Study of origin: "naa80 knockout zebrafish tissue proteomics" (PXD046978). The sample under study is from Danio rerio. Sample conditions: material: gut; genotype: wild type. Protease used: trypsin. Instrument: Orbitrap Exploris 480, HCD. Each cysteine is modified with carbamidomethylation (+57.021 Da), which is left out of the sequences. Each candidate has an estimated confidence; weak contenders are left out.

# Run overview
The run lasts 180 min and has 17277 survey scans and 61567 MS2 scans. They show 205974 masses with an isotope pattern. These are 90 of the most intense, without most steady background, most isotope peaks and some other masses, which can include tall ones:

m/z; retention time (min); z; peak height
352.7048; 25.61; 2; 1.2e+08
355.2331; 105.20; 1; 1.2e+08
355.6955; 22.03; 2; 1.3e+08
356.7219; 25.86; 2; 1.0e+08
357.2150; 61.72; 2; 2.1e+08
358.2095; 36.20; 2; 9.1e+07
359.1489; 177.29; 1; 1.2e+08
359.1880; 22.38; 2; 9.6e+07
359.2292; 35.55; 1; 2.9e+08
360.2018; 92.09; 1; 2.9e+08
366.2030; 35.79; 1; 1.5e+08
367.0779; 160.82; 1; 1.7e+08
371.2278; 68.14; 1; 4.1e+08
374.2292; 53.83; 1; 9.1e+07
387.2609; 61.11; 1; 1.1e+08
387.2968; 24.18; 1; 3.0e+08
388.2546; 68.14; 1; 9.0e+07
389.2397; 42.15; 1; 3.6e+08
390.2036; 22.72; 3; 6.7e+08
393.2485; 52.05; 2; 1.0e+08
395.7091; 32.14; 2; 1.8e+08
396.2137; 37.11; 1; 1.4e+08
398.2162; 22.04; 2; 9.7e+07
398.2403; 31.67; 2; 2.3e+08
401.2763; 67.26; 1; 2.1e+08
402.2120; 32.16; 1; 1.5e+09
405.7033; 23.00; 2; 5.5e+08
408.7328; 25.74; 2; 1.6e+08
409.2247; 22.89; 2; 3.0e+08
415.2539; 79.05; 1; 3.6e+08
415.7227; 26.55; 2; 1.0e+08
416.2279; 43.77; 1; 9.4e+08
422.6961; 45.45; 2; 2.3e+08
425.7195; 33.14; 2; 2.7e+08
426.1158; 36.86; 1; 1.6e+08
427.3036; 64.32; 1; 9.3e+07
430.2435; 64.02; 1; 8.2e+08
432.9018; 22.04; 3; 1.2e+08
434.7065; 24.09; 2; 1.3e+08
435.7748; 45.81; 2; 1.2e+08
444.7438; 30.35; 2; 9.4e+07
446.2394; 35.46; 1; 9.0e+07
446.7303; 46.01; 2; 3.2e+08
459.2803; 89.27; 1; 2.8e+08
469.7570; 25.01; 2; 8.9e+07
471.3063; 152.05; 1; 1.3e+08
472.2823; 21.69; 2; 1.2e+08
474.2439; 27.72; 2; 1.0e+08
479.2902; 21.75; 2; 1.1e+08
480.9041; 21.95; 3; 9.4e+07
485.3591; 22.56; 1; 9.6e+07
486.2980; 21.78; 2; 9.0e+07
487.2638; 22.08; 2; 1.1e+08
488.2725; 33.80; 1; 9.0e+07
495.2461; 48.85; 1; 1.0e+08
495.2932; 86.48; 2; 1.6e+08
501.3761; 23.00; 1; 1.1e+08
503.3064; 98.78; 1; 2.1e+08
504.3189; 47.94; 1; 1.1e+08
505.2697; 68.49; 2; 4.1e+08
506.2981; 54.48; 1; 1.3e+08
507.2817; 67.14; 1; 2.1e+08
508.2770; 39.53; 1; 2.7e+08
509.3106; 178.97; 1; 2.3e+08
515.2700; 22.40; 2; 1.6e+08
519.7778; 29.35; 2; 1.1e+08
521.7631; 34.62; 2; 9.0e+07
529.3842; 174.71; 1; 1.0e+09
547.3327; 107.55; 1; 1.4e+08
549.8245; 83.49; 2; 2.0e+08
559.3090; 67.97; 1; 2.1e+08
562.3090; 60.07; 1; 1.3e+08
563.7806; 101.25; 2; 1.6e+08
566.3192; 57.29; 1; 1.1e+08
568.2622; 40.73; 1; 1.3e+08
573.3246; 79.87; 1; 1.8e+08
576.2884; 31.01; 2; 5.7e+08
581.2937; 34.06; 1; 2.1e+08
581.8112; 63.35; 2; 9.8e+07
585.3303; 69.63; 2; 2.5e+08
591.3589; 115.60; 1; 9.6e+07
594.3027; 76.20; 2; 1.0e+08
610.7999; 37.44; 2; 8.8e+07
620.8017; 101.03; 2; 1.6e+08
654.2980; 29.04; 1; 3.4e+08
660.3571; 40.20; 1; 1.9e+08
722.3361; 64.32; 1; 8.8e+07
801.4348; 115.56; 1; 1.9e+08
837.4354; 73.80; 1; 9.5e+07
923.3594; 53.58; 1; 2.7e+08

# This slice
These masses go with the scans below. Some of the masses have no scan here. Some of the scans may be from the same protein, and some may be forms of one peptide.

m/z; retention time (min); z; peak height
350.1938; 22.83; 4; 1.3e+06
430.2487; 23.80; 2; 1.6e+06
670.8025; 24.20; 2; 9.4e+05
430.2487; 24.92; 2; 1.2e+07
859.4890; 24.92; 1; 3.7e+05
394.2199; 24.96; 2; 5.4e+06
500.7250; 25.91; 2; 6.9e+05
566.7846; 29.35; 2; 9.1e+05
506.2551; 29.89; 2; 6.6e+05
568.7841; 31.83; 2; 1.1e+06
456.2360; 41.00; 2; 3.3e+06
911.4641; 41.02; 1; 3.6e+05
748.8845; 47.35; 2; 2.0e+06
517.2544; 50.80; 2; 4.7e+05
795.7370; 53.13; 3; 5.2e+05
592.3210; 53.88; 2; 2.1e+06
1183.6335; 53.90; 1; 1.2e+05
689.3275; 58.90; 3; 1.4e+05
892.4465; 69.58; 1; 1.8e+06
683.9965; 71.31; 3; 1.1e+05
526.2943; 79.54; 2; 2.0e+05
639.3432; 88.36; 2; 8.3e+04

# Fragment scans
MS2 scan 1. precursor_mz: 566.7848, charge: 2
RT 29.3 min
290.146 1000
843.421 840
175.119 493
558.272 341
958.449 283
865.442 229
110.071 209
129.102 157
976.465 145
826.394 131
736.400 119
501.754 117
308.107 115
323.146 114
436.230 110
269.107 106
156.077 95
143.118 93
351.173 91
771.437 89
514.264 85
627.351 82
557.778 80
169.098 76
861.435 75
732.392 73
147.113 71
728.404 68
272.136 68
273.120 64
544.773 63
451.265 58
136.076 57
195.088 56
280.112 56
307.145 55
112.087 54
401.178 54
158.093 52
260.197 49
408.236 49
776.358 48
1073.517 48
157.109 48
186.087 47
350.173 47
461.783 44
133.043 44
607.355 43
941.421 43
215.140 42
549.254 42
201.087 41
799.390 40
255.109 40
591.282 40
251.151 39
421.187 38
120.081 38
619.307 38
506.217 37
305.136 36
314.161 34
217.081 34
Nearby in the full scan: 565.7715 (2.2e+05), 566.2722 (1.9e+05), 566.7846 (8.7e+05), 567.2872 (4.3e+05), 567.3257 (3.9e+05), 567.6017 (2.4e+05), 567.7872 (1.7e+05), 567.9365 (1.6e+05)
Peak labels: {"y1 +R": 175.12, "y2 +D": 290.15, "y4 +TD": 506.22, "y5 +L": 619.31, "y6 +L": 732.39, "y7 +E": 861.44, "y8 +D": 976.47, "b2 +RD": 272.14, "b3 +E": 401.18, "b4 +L": 514.26, "b5 +L": 627.35, "b6 +T": 728.40, "b7 +D": 843.42, "b8 +D": 958.45, "y1-H2O": 157.11, "y1-NH3": 158.09, "y2-NH3": 273.12, "b2-NH3": 255.11, "b7-NH3": 826.39, "b8-NH3": 941.42, "prec-H2O 2+": 557.78, "prec-NH3 2+": 558.27, "int LT": 215.14, "int TD": 217.08, "R-NH3 immonium": 112.09}
Best candidate: RDELLTDDR
Confidence: 99%
Alternative assignments: -

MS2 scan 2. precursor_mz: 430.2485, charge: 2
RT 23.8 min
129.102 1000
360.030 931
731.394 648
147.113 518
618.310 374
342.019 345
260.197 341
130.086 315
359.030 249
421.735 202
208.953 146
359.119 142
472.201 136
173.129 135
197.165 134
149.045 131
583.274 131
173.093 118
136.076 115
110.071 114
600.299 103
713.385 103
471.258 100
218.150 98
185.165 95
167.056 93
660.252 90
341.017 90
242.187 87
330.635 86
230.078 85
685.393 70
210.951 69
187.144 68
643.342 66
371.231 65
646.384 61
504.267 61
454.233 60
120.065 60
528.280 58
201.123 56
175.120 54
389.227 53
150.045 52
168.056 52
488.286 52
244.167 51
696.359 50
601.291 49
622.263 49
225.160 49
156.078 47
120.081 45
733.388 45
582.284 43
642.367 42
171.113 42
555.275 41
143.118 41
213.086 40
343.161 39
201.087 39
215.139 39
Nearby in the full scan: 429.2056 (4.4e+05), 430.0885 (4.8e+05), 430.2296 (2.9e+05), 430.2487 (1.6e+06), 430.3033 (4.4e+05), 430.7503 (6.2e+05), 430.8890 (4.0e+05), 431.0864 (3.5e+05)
Peak labels: {"y1 +K": 147.11, "y2 +L": 260.20, "y4 +DE": 504.27, "y5 +N": 618.31, "y6 +L": 731.39, "b2 +KL": 242.19, "b4 +ND": 471.26, "b5 +E": 600.30, "b6 +L": 713.39, "y1-H2O": 129.10, "y1-NH3": 130.09, "y3-H2O": 371.23, "b2-NH3": 225.16, "b4-NH3": 454.23, "b5-H2O": 582.28, "b5-NH3": 583.27, "b6-NH3": 696.36, "a6": 685.39, "prec-NH3 2+": 421.74, "int LND": 343.16, "int NDE": 359.12, "int LNDE": 472.20}
Best candidate: KLNDELK
Confidence: 99%
Alternative assignments: -

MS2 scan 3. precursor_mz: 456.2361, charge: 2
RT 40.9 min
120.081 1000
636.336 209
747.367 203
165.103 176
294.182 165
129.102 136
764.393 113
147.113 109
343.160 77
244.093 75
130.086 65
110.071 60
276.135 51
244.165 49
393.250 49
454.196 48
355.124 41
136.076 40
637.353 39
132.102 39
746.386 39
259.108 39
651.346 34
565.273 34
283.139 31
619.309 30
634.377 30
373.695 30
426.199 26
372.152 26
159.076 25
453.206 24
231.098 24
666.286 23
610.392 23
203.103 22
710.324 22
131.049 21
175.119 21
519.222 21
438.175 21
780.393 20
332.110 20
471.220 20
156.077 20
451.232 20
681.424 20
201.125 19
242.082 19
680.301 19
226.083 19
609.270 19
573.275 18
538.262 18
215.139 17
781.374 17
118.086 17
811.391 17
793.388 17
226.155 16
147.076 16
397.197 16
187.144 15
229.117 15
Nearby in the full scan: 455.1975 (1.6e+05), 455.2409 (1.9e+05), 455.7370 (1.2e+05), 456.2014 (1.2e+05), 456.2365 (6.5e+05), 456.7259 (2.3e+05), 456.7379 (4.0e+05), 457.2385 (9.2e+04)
Peak labels: {"y1 +K": 147.11, "y2 +F": 294.18, "y3 +V": 393.25, "y5 +NE": 636.34, "y6 +Q": 764.39, "b2 +FQ": 276.14, "b4 +NE": 519.22, "y1-H2O": 129.10, "y1-NH3": 130.09, "y5-NH3": 619.31, "y6-H2O": 746.39, "y6-NH3": 747.37, "y6-H2O 2+": 373.70, "b2-NH3": 259.11, "int EV-CO": 201.13, "int NE-H2O": 226.08, "int EV": 229.12, "int NE": 244.09, "int NEV": 343.16, "int QNE": 372.15, "int QNEV": 471.22, "F immonium": 120.08}
Best candidate: FQNEVFK
Confidence: 98%
Alternative assignments: -

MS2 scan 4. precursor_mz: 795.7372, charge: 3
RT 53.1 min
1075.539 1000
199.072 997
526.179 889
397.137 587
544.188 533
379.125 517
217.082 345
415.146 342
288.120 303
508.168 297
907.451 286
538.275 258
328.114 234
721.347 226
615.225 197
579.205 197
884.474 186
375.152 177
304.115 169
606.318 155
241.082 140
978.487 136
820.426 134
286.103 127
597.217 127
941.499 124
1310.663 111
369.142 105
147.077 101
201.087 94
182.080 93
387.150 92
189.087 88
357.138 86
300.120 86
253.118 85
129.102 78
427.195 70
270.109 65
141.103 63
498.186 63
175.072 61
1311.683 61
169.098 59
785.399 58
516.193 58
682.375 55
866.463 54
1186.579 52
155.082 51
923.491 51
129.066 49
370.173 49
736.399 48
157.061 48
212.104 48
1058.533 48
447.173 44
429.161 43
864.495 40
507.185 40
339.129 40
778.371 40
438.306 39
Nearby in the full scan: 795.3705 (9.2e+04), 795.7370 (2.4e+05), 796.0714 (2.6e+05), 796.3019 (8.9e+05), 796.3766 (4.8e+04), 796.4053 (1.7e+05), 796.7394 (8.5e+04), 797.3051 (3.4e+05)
Peak labels: {"y6": 606.32, "y7 +D": 721.35, "y8 +V": 820.43, "y9 +S": 907.45, "y10 +A": 978.49, "y11 +P": 1075.54, "y11 2+": 538.28, "b2 +DT": 217.08, "b4 +TE": 447.17, "b7 +KPL": 785.40, "b8 +V": 884.47, "b9 +G": 941.50, "b13": 1310.66, "y12-NH3": 1186.58, "b2-H2O": 199.07, "b3-H2O": 300.12, "b4-H2O": 429.16, "b8-H2O": 866.46, "b9-H2O": 923.49, "a2": 189.09, "int GPG": 212.10, "int PGSQ": 370.17, "int KPLV": 438.31}
Best candidate: DTTEKPLVGPGSQPASVDSSSAVR
Confidence: 90%
Alternative assignments: -

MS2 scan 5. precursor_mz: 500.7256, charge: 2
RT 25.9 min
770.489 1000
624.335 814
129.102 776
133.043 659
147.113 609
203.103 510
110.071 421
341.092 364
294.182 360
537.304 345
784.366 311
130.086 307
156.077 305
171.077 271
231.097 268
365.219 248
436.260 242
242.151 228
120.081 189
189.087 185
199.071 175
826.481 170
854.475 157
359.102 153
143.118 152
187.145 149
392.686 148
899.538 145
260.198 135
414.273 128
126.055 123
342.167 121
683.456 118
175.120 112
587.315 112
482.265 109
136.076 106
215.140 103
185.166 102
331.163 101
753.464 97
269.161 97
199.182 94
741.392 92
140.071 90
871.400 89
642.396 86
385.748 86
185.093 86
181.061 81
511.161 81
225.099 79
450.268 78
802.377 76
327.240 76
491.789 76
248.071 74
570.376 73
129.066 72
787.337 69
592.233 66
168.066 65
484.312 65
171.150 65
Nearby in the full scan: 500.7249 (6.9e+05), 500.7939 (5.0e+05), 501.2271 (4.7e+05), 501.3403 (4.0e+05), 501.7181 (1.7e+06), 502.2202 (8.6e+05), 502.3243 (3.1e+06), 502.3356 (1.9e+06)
Peak labels: {"y1 +K": 147.11, "y2 +F": 294.18, "y3 +A": 365.22, "y4 +A": 436.26, "y5 +T": 537.30, "y6 +S": 624.34, "y7 +C": 784.37, "y7 2+": 392.69, "y8 +S": 871.40, "y1-H2O": 129.10, "y1-NH3": 130.09, "b2-H2O": 199.07, "b3-H2O": 359.10, "a2": 189.09, "int STAA": 331.16, "F immonium": 120.08, "C(cam) immonium": 133.04}
Best candidate: ESCSTAAFK
Confidence: 99%
Alternative assignments: -

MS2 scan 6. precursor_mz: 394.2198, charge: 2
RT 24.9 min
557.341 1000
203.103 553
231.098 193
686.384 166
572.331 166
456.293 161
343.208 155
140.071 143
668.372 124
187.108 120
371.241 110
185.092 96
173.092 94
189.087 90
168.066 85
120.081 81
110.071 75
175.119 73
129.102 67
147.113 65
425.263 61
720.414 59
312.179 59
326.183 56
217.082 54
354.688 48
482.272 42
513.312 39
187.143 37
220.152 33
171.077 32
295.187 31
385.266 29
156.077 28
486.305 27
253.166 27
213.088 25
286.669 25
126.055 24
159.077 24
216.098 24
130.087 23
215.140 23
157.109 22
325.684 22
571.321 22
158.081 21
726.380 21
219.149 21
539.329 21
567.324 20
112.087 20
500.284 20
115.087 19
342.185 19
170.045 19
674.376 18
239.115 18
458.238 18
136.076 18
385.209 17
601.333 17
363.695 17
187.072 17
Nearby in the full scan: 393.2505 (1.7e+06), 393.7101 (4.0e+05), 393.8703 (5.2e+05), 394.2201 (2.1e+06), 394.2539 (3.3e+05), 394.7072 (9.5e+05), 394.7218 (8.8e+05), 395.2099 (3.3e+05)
Peak labels: {"y2 +PA": 187.11, "y3 +R": 343.21, "y4 +I": 456.29, "y5 +T": 557.34, "y6 +E": 686.38, "b2 +TE": 231.10, "b5 +TIR": 601.33, "y3-NH3": 326.18, "y5-H2O": 539.33, "y6-H2O": 668.37, "b2-H2O": 213.09, "a2": 203.10, "int TI-CO": 187.14, "int TI": 215.14, "int TIR": 371.24, "int ETIR": 500.28, "R-NH3 immonium": 112.09}
Best candidate: TETIRPA
Confidence: 99%
Alternative assignments: -

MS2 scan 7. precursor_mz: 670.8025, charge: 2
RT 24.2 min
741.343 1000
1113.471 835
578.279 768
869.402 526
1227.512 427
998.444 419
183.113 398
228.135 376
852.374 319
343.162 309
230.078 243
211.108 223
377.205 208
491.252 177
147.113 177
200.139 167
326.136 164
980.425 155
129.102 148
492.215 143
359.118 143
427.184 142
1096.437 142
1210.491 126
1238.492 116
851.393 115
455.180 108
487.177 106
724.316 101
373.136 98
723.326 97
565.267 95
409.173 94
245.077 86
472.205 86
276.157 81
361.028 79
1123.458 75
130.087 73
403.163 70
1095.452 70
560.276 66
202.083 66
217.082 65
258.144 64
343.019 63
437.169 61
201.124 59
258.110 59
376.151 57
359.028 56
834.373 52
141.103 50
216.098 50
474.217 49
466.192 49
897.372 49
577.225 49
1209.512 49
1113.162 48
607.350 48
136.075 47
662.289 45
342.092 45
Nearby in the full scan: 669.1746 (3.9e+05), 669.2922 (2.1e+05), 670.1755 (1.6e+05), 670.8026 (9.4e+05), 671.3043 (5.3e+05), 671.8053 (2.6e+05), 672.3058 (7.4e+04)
Peak labels: {"y1 +K": 147.11, "y2 +E": 276.16, "y3 +T": 377.21, "y4 +N": 491.25, "y5 +S": 578.28, "y6 +Y": 741.34, "y7 +Q": 869.40, "y8 +E": 998.44, "y9 +D": 1113.47, "y10 +N": 1227.51, "b2 +LN": 228.14, "b3 +D": 343.16, "b4 +E": 472.21, "y1-H2O": 129.10, "y1-NH3": 130.09, "y2-H2O": 258.14, "y4-NH3": 474.22, "y6-H2O": 723.33, "y6-NH3": 724.32, "y7-H2O": 851.39, "y7-NH3": 852.37, "y9-H2O": 1095.45, "y9-NH3": 1096.44, "y10-H2O": 1209.51, "y10-NH3": 1210.49, "b2-NH3": 211.11, "b3-NH3": 326.14, "b4-NH3": 455.18, "a2": 200.14, "prec-NH3 2+": 662.29, "int SN": 202.08, "int NT": 216.10, "int DE-CO": 217.08, "int ND": 230.08, "int DE": 245.08, "int EQ": 258.11, "int NDE": 359.12, "int DEQ": 373.14, "int YSNT": 466.19, "int NDEQ": 487.18, "Y immonium": 136.08}
Best candidate: LNDEQYSNTEK
Confidence: 99%
Alternative assignments: -

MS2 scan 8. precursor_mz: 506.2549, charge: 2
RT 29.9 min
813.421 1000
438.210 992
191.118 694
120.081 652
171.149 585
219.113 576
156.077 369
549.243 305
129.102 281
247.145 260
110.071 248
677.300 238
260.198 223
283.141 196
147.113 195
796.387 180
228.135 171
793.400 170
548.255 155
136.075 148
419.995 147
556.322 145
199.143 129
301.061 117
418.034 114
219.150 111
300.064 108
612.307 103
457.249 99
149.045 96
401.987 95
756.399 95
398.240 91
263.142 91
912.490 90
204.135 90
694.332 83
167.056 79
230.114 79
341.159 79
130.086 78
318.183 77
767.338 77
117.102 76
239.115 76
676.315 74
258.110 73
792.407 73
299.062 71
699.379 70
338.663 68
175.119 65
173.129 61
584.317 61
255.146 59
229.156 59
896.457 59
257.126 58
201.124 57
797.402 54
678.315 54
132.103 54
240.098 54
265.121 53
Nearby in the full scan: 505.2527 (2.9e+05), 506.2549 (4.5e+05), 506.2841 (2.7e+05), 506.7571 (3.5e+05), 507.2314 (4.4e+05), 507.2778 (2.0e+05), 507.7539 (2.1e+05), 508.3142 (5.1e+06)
Peak labels: {"y1 +H": 156.08, "y3 +GQ": 341.16, "y4 +P": 438.21, "y6 +QQ": 694.33, "y7 +V": 793.40, "b2 +AF": 219.11, "b3 +V": 318.18, "y5-NH3": 549.24, "y6-NH3": 677.30, "a2": 191.12, "int QPG": 283.14, "H immonium": 110.07, "F immonium": 120.08}
Best candidate: AFVQQPGQH
Confidence: 98%
Alternative assignments: -

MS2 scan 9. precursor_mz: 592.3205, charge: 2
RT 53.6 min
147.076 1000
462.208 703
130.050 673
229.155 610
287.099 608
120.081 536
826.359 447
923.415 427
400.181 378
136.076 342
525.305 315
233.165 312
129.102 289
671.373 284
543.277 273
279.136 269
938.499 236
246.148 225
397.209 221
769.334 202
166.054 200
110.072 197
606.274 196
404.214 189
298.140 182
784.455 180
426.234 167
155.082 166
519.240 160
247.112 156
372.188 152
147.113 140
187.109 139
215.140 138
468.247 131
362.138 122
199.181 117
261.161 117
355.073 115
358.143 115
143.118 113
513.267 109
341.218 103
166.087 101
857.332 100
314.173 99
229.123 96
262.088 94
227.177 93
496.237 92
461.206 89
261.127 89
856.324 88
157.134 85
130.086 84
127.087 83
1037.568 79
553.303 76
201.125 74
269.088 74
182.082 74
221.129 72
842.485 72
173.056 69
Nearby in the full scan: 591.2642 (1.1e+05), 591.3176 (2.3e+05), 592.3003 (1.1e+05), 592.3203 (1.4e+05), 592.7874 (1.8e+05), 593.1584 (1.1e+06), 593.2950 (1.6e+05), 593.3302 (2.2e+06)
Peak labels: {"y1 +Q": 147.08, "y2 +V": 246.15, "y5 +PAE": 543.28, "y6 +K": 671.37, "y7 +I": 784.46, "b2 +DG": 173.06, "b3 +N": 287.10, "b4 +L": 400.18, "b5 +I": 513.27, "b9": 938.50, "b10 +V": 1037.57, "y1-NH3": 130.05, "b3-H2O": 269.09, "b5-NH3": 496.24, "a4": 372.19, "int PAE": 298.14, "int NLI": 341.22, "int PAEV": 397.21, "int KPAE": 426.23}
Best candidate: DGNLIKPAEVQ
Confidence: 99%
Alternative assignments: -

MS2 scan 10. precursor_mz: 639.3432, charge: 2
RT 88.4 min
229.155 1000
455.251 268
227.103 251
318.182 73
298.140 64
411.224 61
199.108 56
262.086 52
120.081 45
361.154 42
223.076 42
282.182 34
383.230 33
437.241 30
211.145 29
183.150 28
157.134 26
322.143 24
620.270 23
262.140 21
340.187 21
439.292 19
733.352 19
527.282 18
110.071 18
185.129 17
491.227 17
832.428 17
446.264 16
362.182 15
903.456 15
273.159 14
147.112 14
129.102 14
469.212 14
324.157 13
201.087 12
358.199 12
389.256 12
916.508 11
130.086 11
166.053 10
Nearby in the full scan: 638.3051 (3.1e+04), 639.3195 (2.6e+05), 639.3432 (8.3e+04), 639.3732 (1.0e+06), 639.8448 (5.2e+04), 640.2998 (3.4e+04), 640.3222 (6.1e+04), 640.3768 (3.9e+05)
Peak labels: {"y1 +K": 147.11, "y2 +D": 262.14, "y4 +AL": 446.26, "y8": 916.51, "y9 2+ +H": 527.28, "b3 +[-17.0265]-QLH": 362.18, "b4 +E": 491.23, "b5 +E": 620.27, "b6 +L": 733.35, "b7 +V": 832.43, "b8 +A": 903.46, "y1-H2O": 129.10, "y1-NH3": 130.09, "y3-NH3": 358.20, "H immonium": 110.07}
Best candidate: [-17.0265]-QLHEELVALDK
Confidence: 90%
Alternative assignments: -

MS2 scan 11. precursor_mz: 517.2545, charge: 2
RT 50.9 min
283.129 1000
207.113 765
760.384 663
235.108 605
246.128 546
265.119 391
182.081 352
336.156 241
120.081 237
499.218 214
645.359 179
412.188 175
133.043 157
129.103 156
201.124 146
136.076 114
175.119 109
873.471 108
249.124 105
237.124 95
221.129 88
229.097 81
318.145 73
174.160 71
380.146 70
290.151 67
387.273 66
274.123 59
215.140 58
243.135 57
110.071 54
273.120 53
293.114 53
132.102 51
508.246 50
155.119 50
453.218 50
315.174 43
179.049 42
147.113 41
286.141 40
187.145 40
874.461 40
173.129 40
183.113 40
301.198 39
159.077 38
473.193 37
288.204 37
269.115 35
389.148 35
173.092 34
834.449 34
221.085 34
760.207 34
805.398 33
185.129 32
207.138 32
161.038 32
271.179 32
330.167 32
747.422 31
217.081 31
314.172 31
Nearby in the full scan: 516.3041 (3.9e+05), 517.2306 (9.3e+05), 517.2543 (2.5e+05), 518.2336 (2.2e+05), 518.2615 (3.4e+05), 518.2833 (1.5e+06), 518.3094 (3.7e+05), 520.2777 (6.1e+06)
Peak labels: {"y1 +R": 175.12, "y2 +L": 288.20, "y3 +V": 387.27, "y5 +EE": 645.36, "y6 +D": 760.38, "y7 +L": 873.47, "b2 +CL": 274.12, "b3 +D": 389.15, "y2-NH3": 271.18, "a1": 133.04, "a2": 246.13, "prec-H2O 2+": 508.25, "int DEEV": 473.19}
Best candidate: CLDEEVLR
Confidence: 99%
Alternative assignments: -

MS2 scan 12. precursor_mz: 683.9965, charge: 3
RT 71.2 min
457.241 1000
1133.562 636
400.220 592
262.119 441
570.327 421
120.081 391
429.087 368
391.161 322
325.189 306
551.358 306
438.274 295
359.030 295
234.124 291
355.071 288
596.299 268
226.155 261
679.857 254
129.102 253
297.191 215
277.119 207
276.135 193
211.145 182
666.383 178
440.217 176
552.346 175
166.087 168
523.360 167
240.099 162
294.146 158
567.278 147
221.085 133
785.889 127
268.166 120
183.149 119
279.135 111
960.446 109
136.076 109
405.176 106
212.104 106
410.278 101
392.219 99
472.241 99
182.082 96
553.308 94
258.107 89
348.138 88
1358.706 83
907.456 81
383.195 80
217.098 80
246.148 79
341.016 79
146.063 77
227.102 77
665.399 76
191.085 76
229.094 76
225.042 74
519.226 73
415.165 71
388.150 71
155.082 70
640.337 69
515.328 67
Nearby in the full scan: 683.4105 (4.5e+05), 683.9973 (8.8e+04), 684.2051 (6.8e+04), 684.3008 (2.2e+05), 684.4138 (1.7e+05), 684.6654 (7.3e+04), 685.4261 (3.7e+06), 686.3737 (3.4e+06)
Peak labels: {"y4": 515.33, "y7 +YND": 907.46, "y9 +PE": 1133.56, "y9 2+": 567.28, "y11 +PK": 1358.71, "y11 2+": 679.86, "y13 2+ +PD": 785.89, "b3-H2O": 348.14, "a2": 191.09, "F immonium": 120.08, "Y immonium": 136.08}
Best candidate: MSFNPDPKPEYNDQLVR
Confidence: 75%
Alternative assignments: -

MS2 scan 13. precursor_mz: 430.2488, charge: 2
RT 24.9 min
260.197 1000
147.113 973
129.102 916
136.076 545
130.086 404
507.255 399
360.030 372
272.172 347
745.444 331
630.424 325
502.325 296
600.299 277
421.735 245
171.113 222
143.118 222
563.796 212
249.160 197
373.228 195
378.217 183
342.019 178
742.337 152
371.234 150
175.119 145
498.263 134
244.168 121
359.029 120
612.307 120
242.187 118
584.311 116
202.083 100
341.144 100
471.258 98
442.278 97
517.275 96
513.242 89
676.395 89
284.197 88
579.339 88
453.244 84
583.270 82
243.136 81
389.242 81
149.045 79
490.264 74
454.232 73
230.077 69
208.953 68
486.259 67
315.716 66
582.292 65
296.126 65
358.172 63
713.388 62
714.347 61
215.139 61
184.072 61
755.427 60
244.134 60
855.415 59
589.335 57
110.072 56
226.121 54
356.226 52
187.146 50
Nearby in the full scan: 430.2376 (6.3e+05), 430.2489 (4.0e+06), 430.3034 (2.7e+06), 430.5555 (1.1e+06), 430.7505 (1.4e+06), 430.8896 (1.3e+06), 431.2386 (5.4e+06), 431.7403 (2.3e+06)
Peak labels: {"y1 +K": 147.11, "y2 +I": 260.20, "y3 +E": 389.24, "y4 +L": 502.33, "y5 +K": 630.42, "y5 2+": 315.72, "y6 +D": 745.44, "y6 2+": 373.23, "b2 +ND": 230.08, "b3 +K": 358.17, "b4 +L": 471.26, "b5 +E": 600.30, "b6 +I": 713.39, "y1-H2O": 129.10, "y1-NH3": 130.09, "y2-H2O": 242.19, "y3-H2O": 371.23, "b3-NH3": 341.14, "b4-H2O": 453.24, "b4-NH3": 454.23, "b5-H2O": 582.29, "b5-NH3": 583.27, "a2": 202.08, "prec-NH3 2+": 421.74, "int LE-CO": 215.14, "int LE": 243.14, "int DKLE": 486.26}
Best candidate: NDKLEIK
Confidence: 85%
Alternative assignments: -

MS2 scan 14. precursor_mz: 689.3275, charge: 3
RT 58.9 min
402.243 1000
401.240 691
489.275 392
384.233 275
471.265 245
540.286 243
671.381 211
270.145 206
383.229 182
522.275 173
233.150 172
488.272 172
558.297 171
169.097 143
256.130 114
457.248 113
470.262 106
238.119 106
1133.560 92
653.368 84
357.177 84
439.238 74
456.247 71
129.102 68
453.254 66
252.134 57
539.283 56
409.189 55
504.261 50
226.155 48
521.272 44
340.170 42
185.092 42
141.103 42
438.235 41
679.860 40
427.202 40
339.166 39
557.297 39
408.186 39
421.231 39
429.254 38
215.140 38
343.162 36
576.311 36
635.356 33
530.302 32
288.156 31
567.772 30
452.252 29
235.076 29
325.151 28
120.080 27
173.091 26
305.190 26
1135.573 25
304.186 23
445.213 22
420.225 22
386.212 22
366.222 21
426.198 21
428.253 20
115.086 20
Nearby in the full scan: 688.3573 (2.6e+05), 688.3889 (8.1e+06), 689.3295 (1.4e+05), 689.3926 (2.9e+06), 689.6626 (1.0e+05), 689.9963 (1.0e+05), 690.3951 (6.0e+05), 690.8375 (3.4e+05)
Peak labels: no assignments
Best candidate: unassigned

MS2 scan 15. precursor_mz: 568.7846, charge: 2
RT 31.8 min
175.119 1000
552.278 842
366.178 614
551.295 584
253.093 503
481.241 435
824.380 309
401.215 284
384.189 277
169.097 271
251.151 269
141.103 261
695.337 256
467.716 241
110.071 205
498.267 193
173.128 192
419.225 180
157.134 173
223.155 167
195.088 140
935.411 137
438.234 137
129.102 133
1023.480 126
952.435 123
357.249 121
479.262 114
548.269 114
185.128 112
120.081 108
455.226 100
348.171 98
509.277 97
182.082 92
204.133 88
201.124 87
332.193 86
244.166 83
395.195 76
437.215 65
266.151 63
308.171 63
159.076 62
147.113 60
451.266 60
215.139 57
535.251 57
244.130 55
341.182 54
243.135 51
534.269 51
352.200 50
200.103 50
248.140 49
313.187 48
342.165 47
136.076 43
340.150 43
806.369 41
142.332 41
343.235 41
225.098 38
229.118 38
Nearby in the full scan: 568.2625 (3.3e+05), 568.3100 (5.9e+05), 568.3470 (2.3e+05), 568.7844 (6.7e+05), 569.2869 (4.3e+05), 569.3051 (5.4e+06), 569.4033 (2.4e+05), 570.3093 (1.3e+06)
Peak labels: {"y1 +K": 147.11, "y2 +G": 204.13, "y4 +GA": 332.19, "y5 +S": 419.23, "y6 +Q[+0.9840]": 548.27, "y7 +F": 695.34, "y7 2+": 348.17, "y8 +E": 824.38, "y9 +Q": 952.44, "y10 +A": 1023.48, "b2 +LA": 185.13, "b3 +Q": 313.19, "y1-H2O": 129.10, "y5-H2O": 401.22, "y8-H2O": 806.37, "y9-NH3": 935.41, "y9-H2O 2+": 467.72, "a2": 157.13, "F immonium": 120.08}
Best candidate: LAQEFQ[+0.9840]SGAGK
Confidence: 99%
Alternative assignments: -

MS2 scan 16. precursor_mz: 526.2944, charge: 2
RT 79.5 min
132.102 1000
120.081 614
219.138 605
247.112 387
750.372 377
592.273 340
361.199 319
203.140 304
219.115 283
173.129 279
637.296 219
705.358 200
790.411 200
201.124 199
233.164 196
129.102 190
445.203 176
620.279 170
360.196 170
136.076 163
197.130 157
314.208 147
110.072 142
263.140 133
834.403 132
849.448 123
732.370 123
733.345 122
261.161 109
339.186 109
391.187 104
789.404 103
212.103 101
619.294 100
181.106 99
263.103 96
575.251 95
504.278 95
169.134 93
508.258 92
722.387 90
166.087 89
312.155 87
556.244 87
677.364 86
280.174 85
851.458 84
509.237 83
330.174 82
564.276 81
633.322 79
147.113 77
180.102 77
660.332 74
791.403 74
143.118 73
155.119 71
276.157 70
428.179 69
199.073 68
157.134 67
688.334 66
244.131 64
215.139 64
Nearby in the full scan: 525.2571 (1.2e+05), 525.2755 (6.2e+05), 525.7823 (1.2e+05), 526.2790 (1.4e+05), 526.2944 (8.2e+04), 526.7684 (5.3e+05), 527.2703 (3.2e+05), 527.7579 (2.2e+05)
Peak labels: {"y1 +L": 132.10, "y2 +A": 203.14, "b4": 508.26, "b5 +E": 637.30, "b6 +L": 750.37, "b7 +V": 849.45, "b3-H2O": 361.20, "b6-H2O": 732.37, "b6-NH3": 733.35, "a6": 722.39, "int LHEE": 509.24, "H immonium": 110.07}
Best candidate: QLHEELVAL
Confidence: 99%
Alternative assignments: -

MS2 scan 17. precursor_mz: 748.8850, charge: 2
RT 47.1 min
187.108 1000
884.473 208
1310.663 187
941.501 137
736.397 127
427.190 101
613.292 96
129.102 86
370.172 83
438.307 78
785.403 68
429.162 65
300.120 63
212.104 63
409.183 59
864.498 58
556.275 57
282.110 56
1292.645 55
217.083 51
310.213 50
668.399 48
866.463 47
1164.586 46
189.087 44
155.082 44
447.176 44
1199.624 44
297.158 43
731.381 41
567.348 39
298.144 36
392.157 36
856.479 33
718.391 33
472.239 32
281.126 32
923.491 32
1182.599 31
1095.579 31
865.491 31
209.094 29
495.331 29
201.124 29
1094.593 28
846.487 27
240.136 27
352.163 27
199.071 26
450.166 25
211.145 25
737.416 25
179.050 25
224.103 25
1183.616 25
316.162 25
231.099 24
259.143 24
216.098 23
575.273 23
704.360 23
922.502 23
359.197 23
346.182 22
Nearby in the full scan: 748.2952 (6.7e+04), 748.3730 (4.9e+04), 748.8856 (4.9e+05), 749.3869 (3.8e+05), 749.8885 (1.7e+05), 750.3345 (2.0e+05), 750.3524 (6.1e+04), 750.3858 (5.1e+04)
Against scan 4, the neutral mass is about 888.43 Da lighter. Recurring here: that scan's b2, b4, b7, b8, b9 and b13. Shifted by that mass: scan 4's y11 to 187.11 (y2 here).
Peak labels: {"y2 +PA": 187.11, "y6": 556.28, "y7 +G": 613.29, "y10 +PLV": 922.50, "b2 +DT": 217.08, "b4 +TE": 447.18, "b5 +K": 575.27, "b7 +PL": 785.40, "b8 +V": 884.47, "b9 +G": 941.50, "b11 +PG": 1095.58, "b12 +S": 1182.60, "b13 +Q": 1310.66, "b14 2+ +P": 704.36, "y3-H2O": 297.16, "y3-NH3": 298.14, "b2-H2O": 199.07, "b3-H2O": 300.12, "b4-H2O": 429.16, "b8-H2O": 866.46, "b9-H2O": 923.49, "b12-H2O": 1164.59, "b13-H2O": 1292.65, "a2": 189.09, "a8": 856.48, "int GP": 155.08, "int PL": 211.15, "int GPG": 212.10, "int SQ": 216.10, "int TE": 231.10, "int PLV": 310.21, "int PGSQ": 370.17, "int KPLV": 438.31}
Best candidate: DTTEKPLVGPGSQPA
Confidence: 99%
Alternative assignments: -

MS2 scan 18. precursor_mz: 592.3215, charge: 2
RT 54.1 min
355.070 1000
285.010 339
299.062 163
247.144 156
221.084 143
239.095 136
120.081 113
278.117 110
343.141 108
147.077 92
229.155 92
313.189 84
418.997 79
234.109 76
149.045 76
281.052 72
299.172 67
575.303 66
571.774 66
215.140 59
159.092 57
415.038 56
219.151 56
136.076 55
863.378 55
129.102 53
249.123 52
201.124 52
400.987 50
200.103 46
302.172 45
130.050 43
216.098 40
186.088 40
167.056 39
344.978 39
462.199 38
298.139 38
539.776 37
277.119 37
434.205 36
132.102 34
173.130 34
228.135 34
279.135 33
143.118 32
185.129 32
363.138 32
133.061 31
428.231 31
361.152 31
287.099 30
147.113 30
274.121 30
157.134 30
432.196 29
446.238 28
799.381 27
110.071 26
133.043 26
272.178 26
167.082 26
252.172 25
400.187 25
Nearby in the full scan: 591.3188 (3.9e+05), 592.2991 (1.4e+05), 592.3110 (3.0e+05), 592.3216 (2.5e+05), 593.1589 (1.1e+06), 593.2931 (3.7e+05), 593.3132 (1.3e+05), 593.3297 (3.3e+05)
Peak labels: no assignments
Best candidate: unidentified

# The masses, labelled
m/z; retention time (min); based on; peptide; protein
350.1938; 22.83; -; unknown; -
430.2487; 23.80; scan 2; KLNDELK; cpt2
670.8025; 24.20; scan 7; LNDEQYSNTEK; cpt2
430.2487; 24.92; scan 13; NDKLEIK; -
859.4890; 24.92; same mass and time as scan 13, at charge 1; NDKLEIK; -
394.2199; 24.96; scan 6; TETIRPA; cpt2
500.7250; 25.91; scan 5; ESCSTAAFK; cpt2
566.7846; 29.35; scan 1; RDELLTDDR; cpt2
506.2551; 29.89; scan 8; AFVQQPGQH; cpt2
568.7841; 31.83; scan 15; LAQEFQ[+0.9840]SGAGK; cpt2
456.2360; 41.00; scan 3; FQNEVFK; cpt2
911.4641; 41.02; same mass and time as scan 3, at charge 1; FQNEVFK; cpt2
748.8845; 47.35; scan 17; DTTEKPLVGPGSQPA; cpt2
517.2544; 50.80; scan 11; CLDEEVLR; cpt2
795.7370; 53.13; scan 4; DTTEKPLVGPGSQPASVDSSSAVR; cpt2
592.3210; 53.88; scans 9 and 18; DGNLIKPAEVQ; cpt2
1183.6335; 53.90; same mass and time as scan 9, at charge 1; DGNLIKPAEVQ; cpt2
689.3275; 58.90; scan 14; unknown; -
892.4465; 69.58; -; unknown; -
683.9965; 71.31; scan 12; MSFNPDPKPEYNDQLVR (uncertain); cpt2, if the peptide is right
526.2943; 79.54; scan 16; QLHEELVAL; cpt2
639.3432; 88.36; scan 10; [-17.0265]-QLHEELVALDK; cpt2

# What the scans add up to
- Scans 1, 2, 3, 4, 5, 6, 7, 8, 9, 10, 11, 15, 16 and 17: 14 peptides of Carnitine O-palmitoyltransferase 2, mitochondrial (cpt2, Q5U3U3). These scans cover residues 84-116, 243-251, 272-282, 338-345, 395-425, 430-436, 499-507, 511-517 and 527-535 of its 669 residues. Scan 12 may belong here too.